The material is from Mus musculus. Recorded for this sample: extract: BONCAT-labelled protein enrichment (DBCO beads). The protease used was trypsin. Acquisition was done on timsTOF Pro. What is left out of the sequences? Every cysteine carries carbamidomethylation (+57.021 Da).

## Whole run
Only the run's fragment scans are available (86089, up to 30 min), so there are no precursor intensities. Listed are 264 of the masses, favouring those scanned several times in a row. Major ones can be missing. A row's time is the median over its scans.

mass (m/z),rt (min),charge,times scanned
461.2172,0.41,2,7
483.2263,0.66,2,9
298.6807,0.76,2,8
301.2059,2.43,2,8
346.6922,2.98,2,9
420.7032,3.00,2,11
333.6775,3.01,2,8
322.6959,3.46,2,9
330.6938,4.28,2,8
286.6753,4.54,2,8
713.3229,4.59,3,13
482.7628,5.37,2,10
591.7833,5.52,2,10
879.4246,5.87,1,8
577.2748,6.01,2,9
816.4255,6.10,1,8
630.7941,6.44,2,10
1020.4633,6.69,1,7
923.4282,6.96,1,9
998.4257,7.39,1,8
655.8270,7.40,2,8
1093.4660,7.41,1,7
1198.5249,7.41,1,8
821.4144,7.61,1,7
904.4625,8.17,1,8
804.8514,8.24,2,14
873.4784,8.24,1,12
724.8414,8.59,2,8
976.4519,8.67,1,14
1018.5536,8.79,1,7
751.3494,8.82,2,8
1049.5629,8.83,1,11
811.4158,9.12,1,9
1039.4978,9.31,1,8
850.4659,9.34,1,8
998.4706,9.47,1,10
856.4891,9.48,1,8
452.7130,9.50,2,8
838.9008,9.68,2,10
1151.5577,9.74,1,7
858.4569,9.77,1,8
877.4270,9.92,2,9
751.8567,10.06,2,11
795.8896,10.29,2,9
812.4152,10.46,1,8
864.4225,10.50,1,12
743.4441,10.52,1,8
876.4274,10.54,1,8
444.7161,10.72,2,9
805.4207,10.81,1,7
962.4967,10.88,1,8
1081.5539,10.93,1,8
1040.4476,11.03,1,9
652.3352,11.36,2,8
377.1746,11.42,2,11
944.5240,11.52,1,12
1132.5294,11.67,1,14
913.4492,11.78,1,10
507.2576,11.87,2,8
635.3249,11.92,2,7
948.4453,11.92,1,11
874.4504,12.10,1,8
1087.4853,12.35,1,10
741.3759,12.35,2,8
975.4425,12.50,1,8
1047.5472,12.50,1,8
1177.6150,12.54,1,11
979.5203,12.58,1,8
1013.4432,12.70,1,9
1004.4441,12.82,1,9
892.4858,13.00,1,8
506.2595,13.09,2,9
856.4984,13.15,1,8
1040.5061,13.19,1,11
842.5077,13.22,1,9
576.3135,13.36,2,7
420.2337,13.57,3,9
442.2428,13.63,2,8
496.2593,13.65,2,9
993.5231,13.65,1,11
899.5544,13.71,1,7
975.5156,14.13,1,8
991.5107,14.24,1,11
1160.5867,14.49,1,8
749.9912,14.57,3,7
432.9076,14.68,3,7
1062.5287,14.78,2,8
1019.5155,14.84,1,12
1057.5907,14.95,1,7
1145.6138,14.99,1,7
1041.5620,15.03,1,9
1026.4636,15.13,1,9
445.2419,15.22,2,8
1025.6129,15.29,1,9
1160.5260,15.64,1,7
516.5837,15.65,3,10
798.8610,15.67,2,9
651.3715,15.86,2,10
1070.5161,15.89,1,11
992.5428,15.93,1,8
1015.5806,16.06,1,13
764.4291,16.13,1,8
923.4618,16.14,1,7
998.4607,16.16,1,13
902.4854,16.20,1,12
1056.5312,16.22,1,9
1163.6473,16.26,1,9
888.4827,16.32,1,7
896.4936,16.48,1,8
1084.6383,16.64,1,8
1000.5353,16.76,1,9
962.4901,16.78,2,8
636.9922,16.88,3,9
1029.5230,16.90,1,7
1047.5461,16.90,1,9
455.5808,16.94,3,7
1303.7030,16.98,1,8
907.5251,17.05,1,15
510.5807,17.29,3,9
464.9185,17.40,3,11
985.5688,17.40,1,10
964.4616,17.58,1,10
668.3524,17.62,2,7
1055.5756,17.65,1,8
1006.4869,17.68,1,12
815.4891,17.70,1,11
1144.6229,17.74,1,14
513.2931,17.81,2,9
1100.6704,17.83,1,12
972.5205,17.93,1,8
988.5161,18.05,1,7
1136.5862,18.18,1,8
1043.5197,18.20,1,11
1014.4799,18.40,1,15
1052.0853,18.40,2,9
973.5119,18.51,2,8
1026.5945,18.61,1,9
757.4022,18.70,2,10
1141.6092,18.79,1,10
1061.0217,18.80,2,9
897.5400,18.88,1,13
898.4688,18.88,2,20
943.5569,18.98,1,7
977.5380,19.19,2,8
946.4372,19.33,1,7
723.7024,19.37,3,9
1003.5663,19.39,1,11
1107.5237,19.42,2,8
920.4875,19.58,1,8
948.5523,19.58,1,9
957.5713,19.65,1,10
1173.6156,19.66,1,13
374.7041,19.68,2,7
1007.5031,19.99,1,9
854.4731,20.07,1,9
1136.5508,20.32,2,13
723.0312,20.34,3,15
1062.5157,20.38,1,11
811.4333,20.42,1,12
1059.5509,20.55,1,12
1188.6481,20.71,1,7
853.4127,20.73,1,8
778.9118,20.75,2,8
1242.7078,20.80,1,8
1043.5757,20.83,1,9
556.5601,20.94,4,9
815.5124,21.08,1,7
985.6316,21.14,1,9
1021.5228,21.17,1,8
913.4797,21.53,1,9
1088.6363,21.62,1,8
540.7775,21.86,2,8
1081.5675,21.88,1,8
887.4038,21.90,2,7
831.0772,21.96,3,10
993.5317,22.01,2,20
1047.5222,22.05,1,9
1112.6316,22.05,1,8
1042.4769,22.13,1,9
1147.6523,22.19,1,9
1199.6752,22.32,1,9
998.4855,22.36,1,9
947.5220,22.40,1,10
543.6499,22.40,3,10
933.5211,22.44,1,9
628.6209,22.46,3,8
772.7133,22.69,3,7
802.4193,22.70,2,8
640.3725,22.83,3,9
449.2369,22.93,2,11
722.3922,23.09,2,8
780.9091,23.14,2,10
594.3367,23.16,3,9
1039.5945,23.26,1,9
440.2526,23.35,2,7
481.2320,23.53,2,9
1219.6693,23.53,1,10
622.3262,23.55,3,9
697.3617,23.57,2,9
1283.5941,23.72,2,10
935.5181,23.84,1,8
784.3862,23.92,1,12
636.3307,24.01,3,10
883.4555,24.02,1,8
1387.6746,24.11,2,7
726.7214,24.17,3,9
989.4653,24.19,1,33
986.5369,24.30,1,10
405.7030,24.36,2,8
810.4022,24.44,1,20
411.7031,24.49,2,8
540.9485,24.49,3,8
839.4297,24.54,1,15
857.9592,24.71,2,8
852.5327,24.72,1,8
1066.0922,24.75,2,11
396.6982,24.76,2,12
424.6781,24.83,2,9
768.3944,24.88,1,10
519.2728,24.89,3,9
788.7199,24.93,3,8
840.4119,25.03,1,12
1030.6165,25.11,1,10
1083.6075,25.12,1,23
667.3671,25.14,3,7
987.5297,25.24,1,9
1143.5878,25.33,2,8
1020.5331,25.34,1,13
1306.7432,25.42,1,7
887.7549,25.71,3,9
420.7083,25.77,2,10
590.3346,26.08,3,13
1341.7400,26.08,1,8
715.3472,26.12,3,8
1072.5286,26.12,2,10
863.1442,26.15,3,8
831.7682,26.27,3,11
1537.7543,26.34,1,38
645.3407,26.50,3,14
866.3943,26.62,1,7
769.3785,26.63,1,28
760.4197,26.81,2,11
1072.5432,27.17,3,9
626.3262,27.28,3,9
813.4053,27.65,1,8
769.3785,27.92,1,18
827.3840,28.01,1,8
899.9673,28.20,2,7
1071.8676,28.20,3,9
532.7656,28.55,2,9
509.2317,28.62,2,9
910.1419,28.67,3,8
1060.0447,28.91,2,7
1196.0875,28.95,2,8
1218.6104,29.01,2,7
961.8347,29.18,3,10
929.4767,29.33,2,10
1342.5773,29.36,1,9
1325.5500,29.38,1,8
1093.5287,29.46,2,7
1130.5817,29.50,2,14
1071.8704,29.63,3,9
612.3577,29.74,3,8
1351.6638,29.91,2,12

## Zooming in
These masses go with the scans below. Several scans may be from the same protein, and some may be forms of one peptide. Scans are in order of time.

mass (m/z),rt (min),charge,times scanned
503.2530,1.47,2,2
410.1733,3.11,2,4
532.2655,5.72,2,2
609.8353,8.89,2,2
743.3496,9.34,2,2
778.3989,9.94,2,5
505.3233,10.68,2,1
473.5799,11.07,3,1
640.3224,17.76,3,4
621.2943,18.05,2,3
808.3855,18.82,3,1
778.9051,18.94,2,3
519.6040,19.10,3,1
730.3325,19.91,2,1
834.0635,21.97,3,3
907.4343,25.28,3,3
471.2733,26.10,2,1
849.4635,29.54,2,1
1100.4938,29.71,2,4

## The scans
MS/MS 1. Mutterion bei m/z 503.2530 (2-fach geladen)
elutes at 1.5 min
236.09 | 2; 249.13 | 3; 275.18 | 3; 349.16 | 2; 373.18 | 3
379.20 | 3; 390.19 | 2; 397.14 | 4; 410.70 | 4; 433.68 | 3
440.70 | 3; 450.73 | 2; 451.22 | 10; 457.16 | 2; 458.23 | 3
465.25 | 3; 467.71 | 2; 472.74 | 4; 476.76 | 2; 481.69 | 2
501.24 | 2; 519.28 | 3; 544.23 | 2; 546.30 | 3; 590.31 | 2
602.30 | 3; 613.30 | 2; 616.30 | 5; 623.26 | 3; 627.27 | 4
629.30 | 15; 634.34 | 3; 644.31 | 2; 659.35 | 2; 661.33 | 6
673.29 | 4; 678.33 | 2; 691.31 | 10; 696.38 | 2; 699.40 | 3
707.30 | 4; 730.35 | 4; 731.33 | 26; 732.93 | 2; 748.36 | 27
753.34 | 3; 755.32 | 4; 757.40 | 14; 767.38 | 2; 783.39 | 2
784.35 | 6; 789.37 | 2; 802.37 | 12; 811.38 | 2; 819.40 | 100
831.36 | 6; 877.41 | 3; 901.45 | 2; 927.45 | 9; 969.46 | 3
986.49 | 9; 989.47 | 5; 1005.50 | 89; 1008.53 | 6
ID: SVASDRDQK
Confidence: 0.99
Assignments: 546.30 (y4) | 661.33 (y5) | 748.36 (y6) | 819.40 (y7) | 616.30 (b6) | 731.33 (b7) | 730.35 (y6-H2O) | 802.37 (y7-NH3) | 901.45 (y8-NH3) | 450.73 (y8-H2O++) | 451.22 (y8-NH3++) | 1005.50 (prec)

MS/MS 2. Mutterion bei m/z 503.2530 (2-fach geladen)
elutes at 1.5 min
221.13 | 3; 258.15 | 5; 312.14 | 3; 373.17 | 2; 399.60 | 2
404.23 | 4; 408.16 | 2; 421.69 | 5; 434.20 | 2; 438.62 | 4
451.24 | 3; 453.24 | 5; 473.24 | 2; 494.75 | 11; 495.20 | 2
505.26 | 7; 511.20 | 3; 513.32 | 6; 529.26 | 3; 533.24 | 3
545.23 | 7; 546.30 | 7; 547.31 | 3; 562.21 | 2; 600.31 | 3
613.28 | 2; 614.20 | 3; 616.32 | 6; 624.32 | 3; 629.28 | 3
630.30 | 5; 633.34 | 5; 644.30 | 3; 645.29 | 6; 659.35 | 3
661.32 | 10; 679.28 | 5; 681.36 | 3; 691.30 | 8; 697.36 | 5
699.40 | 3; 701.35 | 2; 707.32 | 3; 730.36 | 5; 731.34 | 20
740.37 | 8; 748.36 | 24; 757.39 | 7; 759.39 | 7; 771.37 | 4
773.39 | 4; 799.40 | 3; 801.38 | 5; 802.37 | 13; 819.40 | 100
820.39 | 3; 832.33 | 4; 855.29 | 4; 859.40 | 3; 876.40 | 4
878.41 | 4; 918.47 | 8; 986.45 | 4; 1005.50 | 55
The same precursor as scan 1 and at about the same time. Shared peaks include that scan's b7, y4, y5, y6 and y7.
ID: SVASDRDQK
Confidence: 0.99
Assignments: 546.30 (y4) | 661.32 (y5) | 748.36 (y6) | 819.40 (y7) | 918.47 (y8) | 258.15 (b3) | 731.34 (b7) | 859.40 (b8) | 373.17 (y3-NH3) | 644.30 (y5-NH3) | 730.36 (y6-H2O) | 801.38 (y7-H2O) | 802.37 (y7-NH3) | 421.69 (b8-NH3++) | 494.75 (prec-NH3++) | 1005.50 (prec)

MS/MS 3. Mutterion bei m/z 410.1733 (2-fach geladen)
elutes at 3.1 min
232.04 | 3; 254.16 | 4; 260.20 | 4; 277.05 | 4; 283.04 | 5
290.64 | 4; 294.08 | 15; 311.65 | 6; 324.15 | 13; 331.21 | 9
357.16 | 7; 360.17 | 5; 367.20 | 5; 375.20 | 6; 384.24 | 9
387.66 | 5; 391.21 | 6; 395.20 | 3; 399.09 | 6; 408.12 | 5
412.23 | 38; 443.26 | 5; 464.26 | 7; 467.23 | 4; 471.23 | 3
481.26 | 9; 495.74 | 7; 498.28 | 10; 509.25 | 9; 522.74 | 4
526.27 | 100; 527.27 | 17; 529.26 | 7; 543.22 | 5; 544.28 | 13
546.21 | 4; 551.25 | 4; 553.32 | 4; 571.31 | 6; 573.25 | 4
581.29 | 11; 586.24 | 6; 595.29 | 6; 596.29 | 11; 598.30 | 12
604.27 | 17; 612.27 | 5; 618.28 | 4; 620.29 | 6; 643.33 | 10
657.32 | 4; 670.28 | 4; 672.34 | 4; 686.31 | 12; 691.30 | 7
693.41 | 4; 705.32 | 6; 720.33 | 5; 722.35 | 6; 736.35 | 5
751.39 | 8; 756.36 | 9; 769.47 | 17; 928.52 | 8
ID: RPSANCD
Confidence: 0.90
Assignments: 294.08 (y2) | 408.12 (y3) | 254.16 (b2) | 412.23 (b4) | 526.27 (b5) | 686.31 (b6) | 395.20 (b4-NH3) | 509.25 (b5-NH3) | 498.28 (a5)

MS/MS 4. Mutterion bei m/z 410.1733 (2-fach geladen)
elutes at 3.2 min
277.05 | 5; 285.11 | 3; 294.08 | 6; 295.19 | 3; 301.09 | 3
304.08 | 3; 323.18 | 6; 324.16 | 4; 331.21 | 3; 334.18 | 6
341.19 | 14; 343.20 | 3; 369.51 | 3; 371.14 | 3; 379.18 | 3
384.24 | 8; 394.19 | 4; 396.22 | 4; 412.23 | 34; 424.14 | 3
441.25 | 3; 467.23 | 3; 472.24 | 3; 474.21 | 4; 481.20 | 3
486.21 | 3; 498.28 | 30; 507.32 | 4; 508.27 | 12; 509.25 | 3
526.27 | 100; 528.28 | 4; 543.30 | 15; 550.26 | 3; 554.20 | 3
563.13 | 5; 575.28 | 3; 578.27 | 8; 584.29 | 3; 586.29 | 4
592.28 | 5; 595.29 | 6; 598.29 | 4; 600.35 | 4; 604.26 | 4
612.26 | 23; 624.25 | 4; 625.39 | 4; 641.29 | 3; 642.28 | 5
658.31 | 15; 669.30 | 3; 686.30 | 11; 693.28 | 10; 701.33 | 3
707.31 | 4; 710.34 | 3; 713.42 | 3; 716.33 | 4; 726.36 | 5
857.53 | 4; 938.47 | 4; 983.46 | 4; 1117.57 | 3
The same precursor as scan 3 and at about the same time. Recurring here: scan 3's b4, b5, b6 and y2.
ID: RPSANCD
Confidence: 0.90
Assignments: 294.08 (y2) | 341.19 (b3) | 412.23 (b4) | 526.27 (b5) | 686.30 (b6) | 323.18 (b3-H2O) | 508.27 (b5-H2O) | 509.25 (b5-NH3) | 384.24 (a4) | 498.28 (a5) | 658.31 (a6)

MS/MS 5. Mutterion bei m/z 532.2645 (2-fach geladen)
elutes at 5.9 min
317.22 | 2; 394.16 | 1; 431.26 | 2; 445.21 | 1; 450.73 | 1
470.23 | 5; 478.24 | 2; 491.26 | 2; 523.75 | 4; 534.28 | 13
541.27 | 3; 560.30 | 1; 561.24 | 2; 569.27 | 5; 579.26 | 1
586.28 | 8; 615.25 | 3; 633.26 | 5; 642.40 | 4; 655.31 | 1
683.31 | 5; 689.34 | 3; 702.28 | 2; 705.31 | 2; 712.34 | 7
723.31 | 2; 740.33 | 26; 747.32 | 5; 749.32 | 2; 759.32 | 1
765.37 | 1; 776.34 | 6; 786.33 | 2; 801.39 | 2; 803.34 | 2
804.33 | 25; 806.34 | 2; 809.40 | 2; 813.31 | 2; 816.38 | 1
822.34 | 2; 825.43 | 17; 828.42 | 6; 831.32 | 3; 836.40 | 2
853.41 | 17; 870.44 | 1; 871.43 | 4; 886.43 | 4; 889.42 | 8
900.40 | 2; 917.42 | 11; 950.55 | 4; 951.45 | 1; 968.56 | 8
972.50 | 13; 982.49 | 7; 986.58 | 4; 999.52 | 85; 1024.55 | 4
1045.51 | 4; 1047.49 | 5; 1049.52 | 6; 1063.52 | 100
ID: AM[+15.9949]REENGLK
Confidence: 0.90
Assignments: 317.22 (y3) | 431.26 (y4) | 560.30 (y5) | 689.34 (y6) | 633.26 (b5) | 747.32 (b6) | 804.33 (b7) | 917.42 (b8) | 828.42 (y7-NH3) | 569.27 (b5-CH4SO) | 683.31 (b6-CH4SO) | 740.33 (b7-CH4SO) | 786.33 (b7-H2O) | 394.16 (b7-NH3++) | 853.41 (b8-CH4SO) | 900.40 (b8-NH3) | 776.34 (a7) | 889.42 (a8) | 523.75 (prec-NH3++) | 1063.52 (prec)

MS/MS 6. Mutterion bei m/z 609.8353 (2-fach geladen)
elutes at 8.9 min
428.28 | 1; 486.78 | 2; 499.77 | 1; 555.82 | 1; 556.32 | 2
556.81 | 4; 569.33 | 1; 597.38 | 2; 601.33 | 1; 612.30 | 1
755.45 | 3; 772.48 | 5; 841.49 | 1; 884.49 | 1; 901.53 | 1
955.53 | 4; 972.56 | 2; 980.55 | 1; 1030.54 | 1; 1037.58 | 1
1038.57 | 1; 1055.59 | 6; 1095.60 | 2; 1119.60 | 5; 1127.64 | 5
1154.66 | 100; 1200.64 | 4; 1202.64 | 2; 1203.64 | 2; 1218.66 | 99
ID: VM[+15.9949]AEGTAVLRR
Confidence: 0.90
Assignments: 772.48 (y7) | 901.53 (y8) | 972.56 (y9) | 486.78 (y9++) | 1119.60 (y10) | 597.38 (y5-NH3) | 755.45 (y7-NH3) | 884.49 (y8-NH3) | 955.53 (y9-NH3) | 612.30 (b7-CH4SO) | 980.55 (b10-CH4SO) | 601.33 (prec-NH3++) | 1218.66 (prec)

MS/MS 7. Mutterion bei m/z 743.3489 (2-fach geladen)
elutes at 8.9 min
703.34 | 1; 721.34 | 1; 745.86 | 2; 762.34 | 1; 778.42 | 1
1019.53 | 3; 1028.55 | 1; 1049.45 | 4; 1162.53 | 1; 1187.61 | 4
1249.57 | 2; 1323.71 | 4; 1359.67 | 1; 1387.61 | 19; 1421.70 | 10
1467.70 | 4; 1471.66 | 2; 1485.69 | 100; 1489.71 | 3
ID: RLS[+79.9663]GGAVPSASM[+15.9949]TR
Confidence: 0.25
Not ruled out: other 0.75
Assignments: 721.34 (b7) | 703.34 (b7-H2O) | 1485.69 (prec)

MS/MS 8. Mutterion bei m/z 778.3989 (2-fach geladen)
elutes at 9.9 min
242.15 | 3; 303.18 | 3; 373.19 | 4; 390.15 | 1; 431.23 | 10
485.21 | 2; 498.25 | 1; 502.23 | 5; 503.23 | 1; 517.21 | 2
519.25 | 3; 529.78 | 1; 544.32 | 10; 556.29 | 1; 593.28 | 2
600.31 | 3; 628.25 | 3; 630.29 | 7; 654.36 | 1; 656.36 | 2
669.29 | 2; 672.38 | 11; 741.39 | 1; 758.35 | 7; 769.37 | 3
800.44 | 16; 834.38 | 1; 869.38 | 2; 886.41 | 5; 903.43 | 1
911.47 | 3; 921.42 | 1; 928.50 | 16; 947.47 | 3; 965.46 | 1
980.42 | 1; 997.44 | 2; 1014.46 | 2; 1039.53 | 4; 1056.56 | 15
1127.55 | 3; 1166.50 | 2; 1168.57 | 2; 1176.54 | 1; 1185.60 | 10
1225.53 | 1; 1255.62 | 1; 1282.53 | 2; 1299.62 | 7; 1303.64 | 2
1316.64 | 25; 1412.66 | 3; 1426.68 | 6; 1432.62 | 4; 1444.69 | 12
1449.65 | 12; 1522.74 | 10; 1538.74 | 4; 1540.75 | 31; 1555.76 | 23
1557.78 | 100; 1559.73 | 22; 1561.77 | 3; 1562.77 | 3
ID: no confident match
A peptide near this m/z would explain some peaks: LQMEQQQQLQQR [z=2] - 242.15 (b2) | 303.18 (y2) | 373.19 (b3) | 431.23 (y3) | 502.23 (b4) | 544.32 (y4) | 630.29 (b5) | 672.38 (y5) | 758.35 (b6) | 800.44 (y6) | 886.41 (b7) | 928.50 (y7) | 1014.46 (b8) | 1056.56 (y8) | 1127.55 (b9) | 1185.60 (y9) | 1255.62 (b10) | 1316.64 (y10) | 1444.69 (y11)

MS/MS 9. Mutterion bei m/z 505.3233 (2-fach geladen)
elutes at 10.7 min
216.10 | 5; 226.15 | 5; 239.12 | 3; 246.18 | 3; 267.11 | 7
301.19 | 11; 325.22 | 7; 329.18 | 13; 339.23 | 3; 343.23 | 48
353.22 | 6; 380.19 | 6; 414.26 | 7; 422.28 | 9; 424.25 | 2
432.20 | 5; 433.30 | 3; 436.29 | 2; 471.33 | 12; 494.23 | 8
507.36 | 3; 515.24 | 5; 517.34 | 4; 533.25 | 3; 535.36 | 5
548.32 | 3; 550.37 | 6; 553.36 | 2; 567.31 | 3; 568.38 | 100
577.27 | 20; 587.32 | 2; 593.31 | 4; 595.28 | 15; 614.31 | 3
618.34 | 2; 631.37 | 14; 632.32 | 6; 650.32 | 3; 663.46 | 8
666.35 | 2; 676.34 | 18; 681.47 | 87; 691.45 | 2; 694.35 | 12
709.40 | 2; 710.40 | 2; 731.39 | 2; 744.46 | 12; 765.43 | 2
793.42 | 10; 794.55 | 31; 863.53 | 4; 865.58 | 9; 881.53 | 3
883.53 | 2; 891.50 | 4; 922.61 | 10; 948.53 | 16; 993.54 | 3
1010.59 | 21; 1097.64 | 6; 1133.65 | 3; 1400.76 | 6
ID: SGAILPKPVK
Confidence: 0.99
Assignments: 246.18 (y2) | 343.23 (y3) | 471.33 (y4) | 568.38 (y5) | 681.47 (y6) | 794.55 (y7) | 865.58 (y8) | 433.30 (y8++) | 922.61 (y9) | 216.10 (b3) | 329.18 (b4) | 863.53 (b9) | 424.25 (b5-H2O) | 301.19 (a4) | 226.15 (PK internal) | 422.28 (PKPV internal) | 436.29 (LPKP internal)

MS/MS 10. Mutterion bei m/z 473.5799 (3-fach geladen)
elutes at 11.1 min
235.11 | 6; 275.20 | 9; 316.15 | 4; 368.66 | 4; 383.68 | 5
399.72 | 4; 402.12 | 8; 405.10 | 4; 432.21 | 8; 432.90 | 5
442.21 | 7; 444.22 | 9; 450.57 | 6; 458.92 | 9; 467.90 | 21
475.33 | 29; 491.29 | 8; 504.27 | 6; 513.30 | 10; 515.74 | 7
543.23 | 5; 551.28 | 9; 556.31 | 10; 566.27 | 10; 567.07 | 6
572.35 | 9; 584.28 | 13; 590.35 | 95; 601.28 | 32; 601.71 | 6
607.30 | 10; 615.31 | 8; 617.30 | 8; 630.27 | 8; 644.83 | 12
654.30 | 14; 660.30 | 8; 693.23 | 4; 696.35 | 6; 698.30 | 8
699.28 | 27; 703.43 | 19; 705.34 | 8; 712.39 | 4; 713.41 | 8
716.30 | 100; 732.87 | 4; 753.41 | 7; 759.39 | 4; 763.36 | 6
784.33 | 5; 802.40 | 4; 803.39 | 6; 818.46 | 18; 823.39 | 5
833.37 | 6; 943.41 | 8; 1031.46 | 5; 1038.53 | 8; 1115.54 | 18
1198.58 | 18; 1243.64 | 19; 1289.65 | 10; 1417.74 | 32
ID: KGDWNDIDSIKK
Confidence: 0.99
Assignments: 275.20 (y2) | 475.33 (y4) | 590.35 (y5) | 703.43 (y6) | 818.46 (y7) | 617.30 (y10++) | 601.28 (b5) | 716.30 (b6) | 572.35 (y5-H2O) | 551.28 (y9-NH3++) | 235.11 (b4-H2O++) | 699.28 (b6-NH3) | 467.90 (prec-NH3+++)

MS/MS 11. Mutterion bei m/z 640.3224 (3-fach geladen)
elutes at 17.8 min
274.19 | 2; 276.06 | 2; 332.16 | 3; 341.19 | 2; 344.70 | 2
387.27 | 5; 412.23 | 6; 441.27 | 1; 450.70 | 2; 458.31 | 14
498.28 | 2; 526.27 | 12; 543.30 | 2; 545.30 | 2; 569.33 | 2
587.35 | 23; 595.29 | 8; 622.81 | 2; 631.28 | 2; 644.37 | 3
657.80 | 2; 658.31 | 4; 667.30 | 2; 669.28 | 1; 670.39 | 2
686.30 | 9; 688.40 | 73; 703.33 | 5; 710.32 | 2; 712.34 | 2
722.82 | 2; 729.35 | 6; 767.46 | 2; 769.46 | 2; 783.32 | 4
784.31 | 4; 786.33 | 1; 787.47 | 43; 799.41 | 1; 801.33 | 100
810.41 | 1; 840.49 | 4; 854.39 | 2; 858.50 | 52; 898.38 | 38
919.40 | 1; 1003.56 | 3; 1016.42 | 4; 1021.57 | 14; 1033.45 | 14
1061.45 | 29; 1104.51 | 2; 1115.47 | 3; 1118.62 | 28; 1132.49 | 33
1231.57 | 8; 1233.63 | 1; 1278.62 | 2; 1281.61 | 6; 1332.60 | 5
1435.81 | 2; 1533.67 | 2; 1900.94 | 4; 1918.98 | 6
Against scan 3, this peptide measures about 1099.61 Da heavier. Shared peaks include that scan's b4, b5 and b6.
ID: RPSANCDPYAVTEAIVR
Confidence: 0.99
Assignments: 274.19 (y2) | 387.27 (y3) | 458.31 (y4) | 587.35 (y5) | 688.40 (y6) | 344.70 (y6++) | 787.47 (y7) | 858.50 (y8) | 1021.57 (y9) | 1118.62 (y10) | 341.19 (b3) | 412.23 (b4) | 526.27 (b5) | 686.30 (b6) | 801.33 (b7) | 898.38 (b8) | 1061.45 (b9) | 1132.49 (b10) | 1231.57 (b11) | 1332.60 (b12) | 569.33 (y5-H2O) | 670.39 (y6-H2O) | 769.46 (y7-H2O) | 840.49 (y8-H2O) | 1003.56 (y9-H2O) | 669.28 (b6-NH3) | 783.32 (b7-H2O) | 784.31 (b7-NH3) | 1115.47 (b10-NH3) | 657.80 (b12-H2O++) | 722.82 (b13-NH3++) | 498.28 (a5) | 658.31 (a6) | 1033.45 (a9) | 276.06 (CD internal) | 332.16 (PYA internal)

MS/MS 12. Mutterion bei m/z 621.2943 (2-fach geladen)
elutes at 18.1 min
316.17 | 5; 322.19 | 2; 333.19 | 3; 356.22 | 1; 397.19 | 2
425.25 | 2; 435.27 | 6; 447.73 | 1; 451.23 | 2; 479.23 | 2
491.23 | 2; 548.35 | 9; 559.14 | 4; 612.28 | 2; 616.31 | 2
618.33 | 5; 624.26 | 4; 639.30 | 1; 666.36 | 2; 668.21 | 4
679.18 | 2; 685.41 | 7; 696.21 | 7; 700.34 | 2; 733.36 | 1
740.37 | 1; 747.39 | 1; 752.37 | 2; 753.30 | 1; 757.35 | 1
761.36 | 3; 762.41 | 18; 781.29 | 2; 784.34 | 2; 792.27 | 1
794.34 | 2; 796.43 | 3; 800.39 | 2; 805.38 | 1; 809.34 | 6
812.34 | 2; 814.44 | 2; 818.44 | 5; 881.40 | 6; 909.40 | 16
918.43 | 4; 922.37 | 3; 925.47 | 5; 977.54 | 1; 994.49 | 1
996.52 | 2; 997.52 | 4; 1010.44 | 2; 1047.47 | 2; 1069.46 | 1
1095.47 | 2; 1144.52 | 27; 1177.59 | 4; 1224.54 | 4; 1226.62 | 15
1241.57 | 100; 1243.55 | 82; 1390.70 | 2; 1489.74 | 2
ID: PPEGQDEGVWK
Confidence: 0.99
Assignments: 333.19 (y2) | 618.33 (y5) | 733.36 (y6) | 918.43 (y8) | 1047.47 (y9) | 1144.52 (y10) | 624.26 (b6) | 753.30 (b7) | 909.40 (b9) | 1095.47 (b10) | 316.17 (y2-NH3) | 881.40 (a9) | 612.28 (prec-H2O++) | 1241.57 (prec)

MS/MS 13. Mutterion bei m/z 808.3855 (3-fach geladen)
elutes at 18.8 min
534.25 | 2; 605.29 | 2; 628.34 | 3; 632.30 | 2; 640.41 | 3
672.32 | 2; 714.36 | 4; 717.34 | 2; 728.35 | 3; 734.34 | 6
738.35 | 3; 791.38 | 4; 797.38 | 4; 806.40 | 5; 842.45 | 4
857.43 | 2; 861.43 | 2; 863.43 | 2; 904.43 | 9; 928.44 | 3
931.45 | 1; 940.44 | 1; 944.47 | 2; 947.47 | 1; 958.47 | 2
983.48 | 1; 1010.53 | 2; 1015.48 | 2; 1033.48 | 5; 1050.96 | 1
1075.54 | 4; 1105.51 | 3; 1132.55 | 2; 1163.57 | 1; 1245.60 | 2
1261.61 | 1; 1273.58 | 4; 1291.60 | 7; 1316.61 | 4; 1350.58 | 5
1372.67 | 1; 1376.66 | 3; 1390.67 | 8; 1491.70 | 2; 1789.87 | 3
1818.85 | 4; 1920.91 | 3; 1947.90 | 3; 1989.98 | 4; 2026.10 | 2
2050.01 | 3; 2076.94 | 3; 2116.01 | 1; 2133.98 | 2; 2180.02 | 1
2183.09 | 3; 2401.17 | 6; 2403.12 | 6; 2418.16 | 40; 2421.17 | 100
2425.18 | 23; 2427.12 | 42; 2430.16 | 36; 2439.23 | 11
ID: LREELSEAM[+15.9949]SEVEGLEANEGSK
Confidence: 0.90
Assignments: 534.25 (y5) | 605.29 (y6) | 734.34 (y7) | 904.43 (y9) | 1033.48 (y10) | 1132.55 (y11) | 1261.61 (y12) | 857.43 (b7) | 1291.60 (b11) | 1390.67 (b12) | 1818.85 (b16) | 1015.48 (y10-H2O) | 1273.58 (b11-H2O)

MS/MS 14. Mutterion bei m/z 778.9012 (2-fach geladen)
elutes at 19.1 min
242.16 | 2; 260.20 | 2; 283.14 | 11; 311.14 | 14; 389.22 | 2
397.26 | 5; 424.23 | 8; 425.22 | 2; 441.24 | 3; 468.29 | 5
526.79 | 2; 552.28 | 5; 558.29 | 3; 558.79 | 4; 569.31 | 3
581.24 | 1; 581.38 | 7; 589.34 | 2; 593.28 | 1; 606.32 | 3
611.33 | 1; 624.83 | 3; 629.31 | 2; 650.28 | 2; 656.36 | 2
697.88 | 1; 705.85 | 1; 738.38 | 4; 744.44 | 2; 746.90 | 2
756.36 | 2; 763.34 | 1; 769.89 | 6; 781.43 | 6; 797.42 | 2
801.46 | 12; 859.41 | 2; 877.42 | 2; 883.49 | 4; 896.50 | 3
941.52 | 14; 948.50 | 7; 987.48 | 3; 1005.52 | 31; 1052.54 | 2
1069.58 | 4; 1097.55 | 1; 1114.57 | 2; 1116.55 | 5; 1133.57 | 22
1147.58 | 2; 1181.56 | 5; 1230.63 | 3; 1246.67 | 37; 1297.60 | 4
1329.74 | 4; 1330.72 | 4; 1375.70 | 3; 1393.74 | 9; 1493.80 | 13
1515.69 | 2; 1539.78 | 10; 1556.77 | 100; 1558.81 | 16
ID: YFLQGM[+15.9949]GYIAHLK
Confidence: 0.99
Assignments: 260.20 (y2) | 397.26 (y3) | 468.29 (y4) | 581.38 (y5) | 744.44 (y6) | 801.46 (y7) | 948.50 (y8) | 1005.52 (y9) | 1133.57 (y10) | 1246.67 (y11) | 1393.74 (y12) | 311.14 (b2) | 424.23 (b3) | 552.28 (b4) | 1297.60 (b11) | 705.85 (b12++) | 941.52 (y9-CH4SO) | 1069.58 (y10-CH4SO) | 1116.55 (y10-NH3) | 283.14 (a2) | 746.90 (prec-CH4SO++) | 769.89 (prec-H2O++) | 389.22 (FLQ internal)

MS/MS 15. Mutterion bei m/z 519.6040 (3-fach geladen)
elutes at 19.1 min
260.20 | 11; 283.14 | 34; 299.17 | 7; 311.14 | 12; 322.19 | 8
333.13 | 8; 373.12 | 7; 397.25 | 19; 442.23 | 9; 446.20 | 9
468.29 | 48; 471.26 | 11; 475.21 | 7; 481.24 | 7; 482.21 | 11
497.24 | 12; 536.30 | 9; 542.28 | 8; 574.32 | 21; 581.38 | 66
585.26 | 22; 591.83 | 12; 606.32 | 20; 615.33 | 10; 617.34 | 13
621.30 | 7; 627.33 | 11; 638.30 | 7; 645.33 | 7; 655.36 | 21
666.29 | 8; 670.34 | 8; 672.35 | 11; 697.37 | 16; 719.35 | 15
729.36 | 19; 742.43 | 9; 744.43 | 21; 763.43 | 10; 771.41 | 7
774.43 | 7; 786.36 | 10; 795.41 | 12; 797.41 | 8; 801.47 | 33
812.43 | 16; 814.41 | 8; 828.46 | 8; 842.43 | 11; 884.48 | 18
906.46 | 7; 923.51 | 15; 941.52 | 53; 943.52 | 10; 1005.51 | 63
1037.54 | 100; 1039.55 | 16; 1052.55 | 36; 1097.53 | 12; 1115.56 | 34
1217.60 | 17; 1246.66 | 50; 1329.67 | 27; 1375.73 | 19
Same neutral mass as scan 14, in a different charge state and at about the same time. Recurring here: scan 14's y2, y3, y4, y5, y6, y7, y9 and y11.
ID: YFLQGM[+15.9949]GYIAHLK
Confidence: 0.99
Assignments: 260.20 (y2) | 397.25 (y3) | 468.29 (y4) | 581.38 (y5) | 744.43 (y6) | 801.47 (y7) | 1005.51 (y9) | 1246.66 (y11) | 697.37 (y12++) | 311.14 (b2) | 941.52 (y9-CH4SO) | 615.33 (y11-NH3++) | 283.14 (a2) | 322.19 (IAH internal) | 446.20 (LQGM[+15.9949] internal)

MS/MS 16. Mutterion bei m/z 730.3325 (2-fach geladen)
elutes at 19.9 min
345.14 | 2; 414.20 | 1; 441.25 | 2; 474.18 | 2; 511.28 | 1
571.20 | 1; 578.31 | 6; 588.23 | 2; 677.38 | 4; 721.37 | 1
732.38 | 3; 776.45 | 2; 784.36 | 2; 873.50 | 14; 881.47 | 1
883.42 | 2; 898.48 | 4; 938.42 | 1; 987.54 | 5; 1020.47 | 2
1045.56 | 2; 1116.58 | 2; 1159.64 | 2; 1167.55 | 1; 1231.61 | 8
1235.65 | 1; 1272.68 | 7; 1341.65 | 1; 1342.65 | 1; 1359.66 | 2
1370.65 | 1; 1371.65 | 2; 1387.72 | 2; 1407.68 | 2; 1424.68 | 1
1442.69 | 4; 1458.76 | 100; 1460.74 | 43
ID: no reliable match

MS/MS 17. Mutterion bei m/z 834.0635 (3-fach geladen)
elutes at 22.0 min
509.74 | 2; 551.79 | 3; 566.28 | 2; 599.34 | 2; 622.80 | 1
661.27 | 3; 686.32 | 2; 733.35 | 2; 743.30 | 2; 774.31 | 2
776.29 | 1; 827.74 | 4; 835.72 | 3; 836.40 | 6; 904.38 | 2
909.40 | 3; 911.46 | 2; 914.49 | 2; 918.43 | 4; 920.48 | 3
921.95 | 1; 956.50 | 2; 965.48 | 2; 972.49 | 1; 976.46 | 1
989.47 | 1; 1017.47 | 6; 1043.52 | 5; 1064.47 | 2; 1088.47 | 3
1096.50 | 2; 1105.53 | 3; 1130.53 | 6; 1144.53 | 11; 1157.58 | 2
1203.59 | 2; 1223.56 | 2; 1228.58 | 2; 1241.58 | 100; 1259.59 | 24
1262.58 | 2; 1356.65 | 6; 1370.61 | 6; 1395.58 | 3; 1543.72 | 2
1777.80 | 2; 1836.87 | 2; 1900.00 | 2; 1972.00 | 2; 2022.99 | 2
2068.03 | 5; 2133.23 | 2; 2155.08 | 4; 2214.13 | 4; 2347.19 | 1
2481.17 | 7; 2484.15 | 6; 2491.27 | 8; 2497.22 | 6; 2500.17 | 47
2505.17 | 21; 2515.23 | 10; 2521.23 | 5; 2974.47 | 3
Relative to scan 12, this peptide measures about 1258.59 Da heavier. Shared peaks include scan 12's y6, y8 and y10.
ID: ADCSNIDKILEPPEGQDEGVWK
Confidence: 0.90
Assignments: 733.35 (y6) | 918.43 (y8) | 1144.53 (y10) | 1241.58 (y11) | 1370.61 (y12) | 920.48 (y16++) | 661.27 (b6) | 776.29 (b7) | 904.38 (b8) | 1017.47 (b9) | 1130.53 (b10) | 1259.59 (b11) | 1356.65 (b12) | 1223.56 (y11-H2O) | 911.46 (y16-H2O++) | 989.47 (a9) | 2500.17 (prec)

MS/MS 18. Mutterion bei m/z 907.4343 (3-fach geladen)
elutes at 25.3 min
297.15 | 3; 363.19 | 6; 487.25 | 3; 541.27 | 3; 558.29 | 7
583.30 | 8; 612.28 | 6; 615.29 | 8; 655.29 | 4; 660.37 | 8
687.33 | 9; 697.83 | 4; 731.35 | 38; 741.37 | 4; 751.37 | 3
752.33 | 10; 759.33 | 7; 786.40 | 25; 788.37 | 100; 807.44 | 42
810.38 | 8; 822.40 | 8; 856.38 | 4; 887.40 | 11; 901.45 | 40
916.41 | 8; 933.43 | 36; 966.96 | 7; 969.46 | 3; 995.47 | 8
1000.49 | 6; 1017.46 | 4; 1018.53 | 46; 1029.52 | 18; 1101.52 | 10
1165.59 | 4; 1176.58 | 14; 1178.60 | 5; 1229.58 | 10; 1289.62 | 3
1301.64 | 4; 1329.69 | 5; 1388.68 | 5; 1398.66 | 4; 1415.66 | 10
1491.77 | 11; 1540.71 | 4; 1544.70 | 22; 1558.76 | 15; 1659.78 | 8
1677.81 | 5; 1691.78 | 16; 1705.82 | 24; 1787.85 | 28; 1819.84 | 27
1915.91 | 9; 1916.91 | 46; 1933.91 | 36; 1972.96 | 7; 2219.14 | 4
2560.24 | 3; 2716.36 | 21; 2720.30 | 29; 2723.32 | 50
ID: ITGTNAEVM[+15.9949]PAQWEFQIGPCEGIR
Confidence: 0.99
Assignments: 731.35 (y6) | 788.37 (y7) | 901.45 (y8) | 1029.52 (y9) | 1176.58 (y10) | 810.38 (y13++) | 1787.85 (y15) | 487.25 (b5) | 558.29 (b6) | 687.33 (b7) | 786.40 (b8) | 933.43 (b9) | 1101.52 (b11) | 1229.58 (b12) | 1415.66 (b13) | 1544.70 (b14) | 1691.78 (b15) | 1819.84 (b16) | 916.41 (b9-NH3) | 1165.59 (b12-CH4SO) | 1915.91 (b17-NH3) | 612.28 (PAQWE internal)

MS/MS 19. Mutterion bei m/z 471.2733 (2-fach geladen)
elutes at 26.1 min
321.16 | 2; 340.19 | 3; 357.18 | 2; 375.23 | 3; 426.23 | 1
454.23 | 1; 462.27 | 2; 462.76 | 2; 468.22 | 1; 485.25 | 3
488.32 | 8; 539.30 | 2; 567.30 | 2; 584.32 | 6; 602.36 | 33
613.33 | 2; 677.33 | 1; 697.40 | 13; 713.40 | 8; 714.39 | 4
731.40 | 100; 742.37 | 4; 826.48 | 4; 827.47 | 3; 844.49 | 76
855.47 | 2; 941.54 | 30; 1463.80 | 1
ID: PLENLSIR
Confidence: 0.99
Assignments: 375.23 (y3) | 488.32 (y4) | 602.36 (y5) | 731.40 (y6) | 844.49 (y7) | 340.19 (b3) | 454.23 (b4) | 713.40 (y6-H2O) | 826.48 (y7-H2O) | 827.47 (y7-NH3) | 462.27 (prec-H2O++) | 462.76 (prec-NH3++) | 941.54 (prec) | 357.18 (LEN internal)

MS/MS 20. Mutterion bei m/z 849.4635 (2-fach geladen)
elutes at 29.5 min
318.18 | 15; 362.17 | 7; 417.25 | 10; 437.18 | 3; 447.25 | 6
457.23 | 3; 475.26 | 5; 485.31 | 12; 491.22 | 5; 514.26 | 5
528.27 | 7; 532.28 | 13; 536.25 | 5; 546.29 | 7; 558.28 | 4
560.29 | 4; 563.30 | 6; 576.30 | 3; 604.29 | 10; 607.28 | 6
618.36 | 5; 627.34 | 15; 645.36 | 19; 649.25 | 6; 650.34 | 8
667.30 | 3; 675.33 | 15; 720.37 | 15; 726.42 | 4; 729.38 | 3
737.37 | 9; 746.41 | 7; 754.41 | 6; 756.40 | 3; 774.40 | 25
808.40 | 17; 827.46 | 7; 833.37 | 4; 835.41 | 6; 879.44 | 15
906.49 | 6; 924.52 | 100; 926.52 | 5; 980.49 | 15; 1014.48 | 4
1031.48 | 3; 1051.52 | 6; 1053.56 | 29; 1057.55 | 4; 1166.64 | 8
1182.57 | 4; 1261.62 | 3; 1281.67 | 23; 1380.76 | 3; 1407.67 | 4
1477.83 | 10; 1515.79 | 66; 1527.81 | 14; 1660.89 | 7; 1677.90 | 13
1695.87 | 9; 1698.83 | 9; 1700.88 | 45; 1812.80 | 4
ID: AVFVDLEPTVID[-18.0106]EIR
Confidence: 0.60
Not ruled out: AVFVDLEPTVIDE[-18.0106]IR 0.25; other 0.15
The site of the modification is ambiguous.
Assignments for the first candidate: 514.26 (y4) | 627.34 (y5) | 726.42 (y6) | 827.46 (y7) | 924.52 (y8) | 1053.56 (y9) | 1166.64 (y10) | 1527.81 (y13) | 318.18 (b3) | 417.25 (b4) | 532.28 (b5) | 645.36 (b6) | 774.40 (b7) | 1281.67 (b12) | 756.40 (b7-H2O) | 746.41 (a7) | 362.17 (FVD internal) | 457.23 (VDLE internal) | 475.26 (FVDL internal)

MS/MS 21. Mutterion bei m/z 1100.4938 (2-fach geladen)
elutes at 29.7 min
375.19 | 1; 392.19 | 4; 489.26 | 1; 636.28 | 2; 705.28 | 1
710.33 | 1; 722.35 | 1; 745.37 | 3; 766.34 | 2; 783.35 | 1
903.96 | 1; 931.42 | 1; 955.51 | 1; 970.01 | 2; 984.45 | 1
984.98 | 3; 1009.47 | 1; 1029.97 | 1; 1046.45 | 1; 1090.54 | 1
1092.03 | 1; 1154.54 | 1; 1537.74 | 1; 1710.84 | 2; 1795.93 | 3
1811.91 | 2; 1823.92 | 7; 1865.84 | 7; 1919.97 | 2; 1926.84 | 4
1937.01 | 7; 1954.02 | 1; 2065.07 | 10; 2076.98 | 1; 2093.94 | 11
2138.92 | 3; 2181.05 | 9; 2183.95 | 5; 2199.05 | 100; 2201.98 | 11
ID: LCFNTFFNFEDM[+15.9949]QEITK
Confidence: 0.60
Not ruled out: other 0.40
Assignments: 1926.84 (y15) | 636.28 (b5) | 783.35 (b6) | 766.34 (b6-NH3)

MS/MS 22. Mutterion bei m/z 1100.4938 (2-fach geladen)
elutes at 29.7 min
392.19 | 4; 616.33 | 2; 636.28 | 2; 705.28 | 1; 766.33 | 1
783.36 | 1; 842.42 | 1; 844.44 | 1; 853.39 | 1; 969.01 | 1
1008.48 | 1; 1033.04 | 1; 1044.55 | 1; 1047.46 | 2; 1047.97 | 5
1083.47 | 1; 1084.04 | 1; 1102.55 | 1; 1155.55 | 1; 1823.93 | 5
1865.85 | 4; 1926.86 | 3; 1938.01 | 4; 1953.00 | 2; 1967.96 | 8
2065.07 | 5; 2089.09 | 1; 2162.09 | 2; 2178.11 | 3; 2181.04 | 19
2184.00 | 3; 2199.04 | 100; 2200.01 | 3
ID: LCFNTFFNFEDM[+15.9949]QEITK
Confidence: 0.60
Not ruled out: other 0.40
Assignments: 1926.86 (y15) | 636.28 (b5) | 783.36 (b6) | 766.33 (b6-NH3)

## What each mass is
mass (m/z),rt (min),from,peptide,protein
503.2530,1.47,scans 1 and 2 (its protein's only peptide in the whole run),SVASDRDQK,Xkr4 (rests on one peptide)
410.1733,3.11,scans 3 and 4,RPSANCD,Glul
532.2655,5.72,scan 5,AM[+15.9949]REENGLK,Glul
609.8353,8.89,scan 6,VM[+15.9949]AEGTAVLRR,Mob4
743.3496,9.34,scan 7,RLS[+79.9663]GGAVPSASM[+15.9949]TR (only a guess),"Ndrg4, if the peptide is right"
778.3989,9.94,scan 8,no label,-
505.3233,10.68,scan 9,SGAILPKPVK,Smdt1
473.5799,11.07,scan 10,KGDWNDIDSIKK,Galnt2
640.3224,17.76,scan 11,RPSANCDPYAVTEAIVR,Glul
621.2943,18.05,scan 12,PPEGQDEGVWK,Mob4
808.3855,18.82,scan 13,LREELSEAM[+15.9949]SEVEGLEANEGSK,Cyth2
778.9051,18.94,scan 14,YFLQGM[+15.9949]GYIAHLK,Ndrg4
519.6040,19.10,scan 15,YFLQGM[+15.9949]GYIAHLK,Ndrg4
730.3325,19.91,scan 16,no label,-
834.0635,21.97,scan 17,ADCSNIDKILEPPEGQDEGVWK,Mob4
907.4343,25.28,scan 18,ITGTNAEVM[+15.9949]PAQWEFQIGPCEGIR,Glul
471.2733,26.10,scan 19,PLENLSIR,Cyth2 (or a close relative)
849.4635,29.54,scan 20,AVFVDLEPTVID[-18.0106]EIR (site uncertain),Tuba4a
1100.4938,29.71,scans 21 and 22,LCFNTFFNFEDM[+15.9949]QEITK (uncertain),"Ndrg4, if the peptide is right"

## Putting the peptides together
- Scans 3, 4, 5, 11 and 18: 4 peptides of Glutamine synthetase (Glul, P15105). These scans cover residues 190-213, 260-268 and 341-357 of its 373 residues.
- Scans 6, 12 and 17: 3 peptides of MOB-like protein phocein (Mob4, Q6PEB6). These scans cover residues 2-12 and 49-70 of its 225 residues.
- Scans 13 and 19: 2 peptides of Cytohesin-2 (Cyth2, P63034). These scans cover residues 36-57 and 305-312 of its 400 residues. 1 of the peptides could also come from a close relative.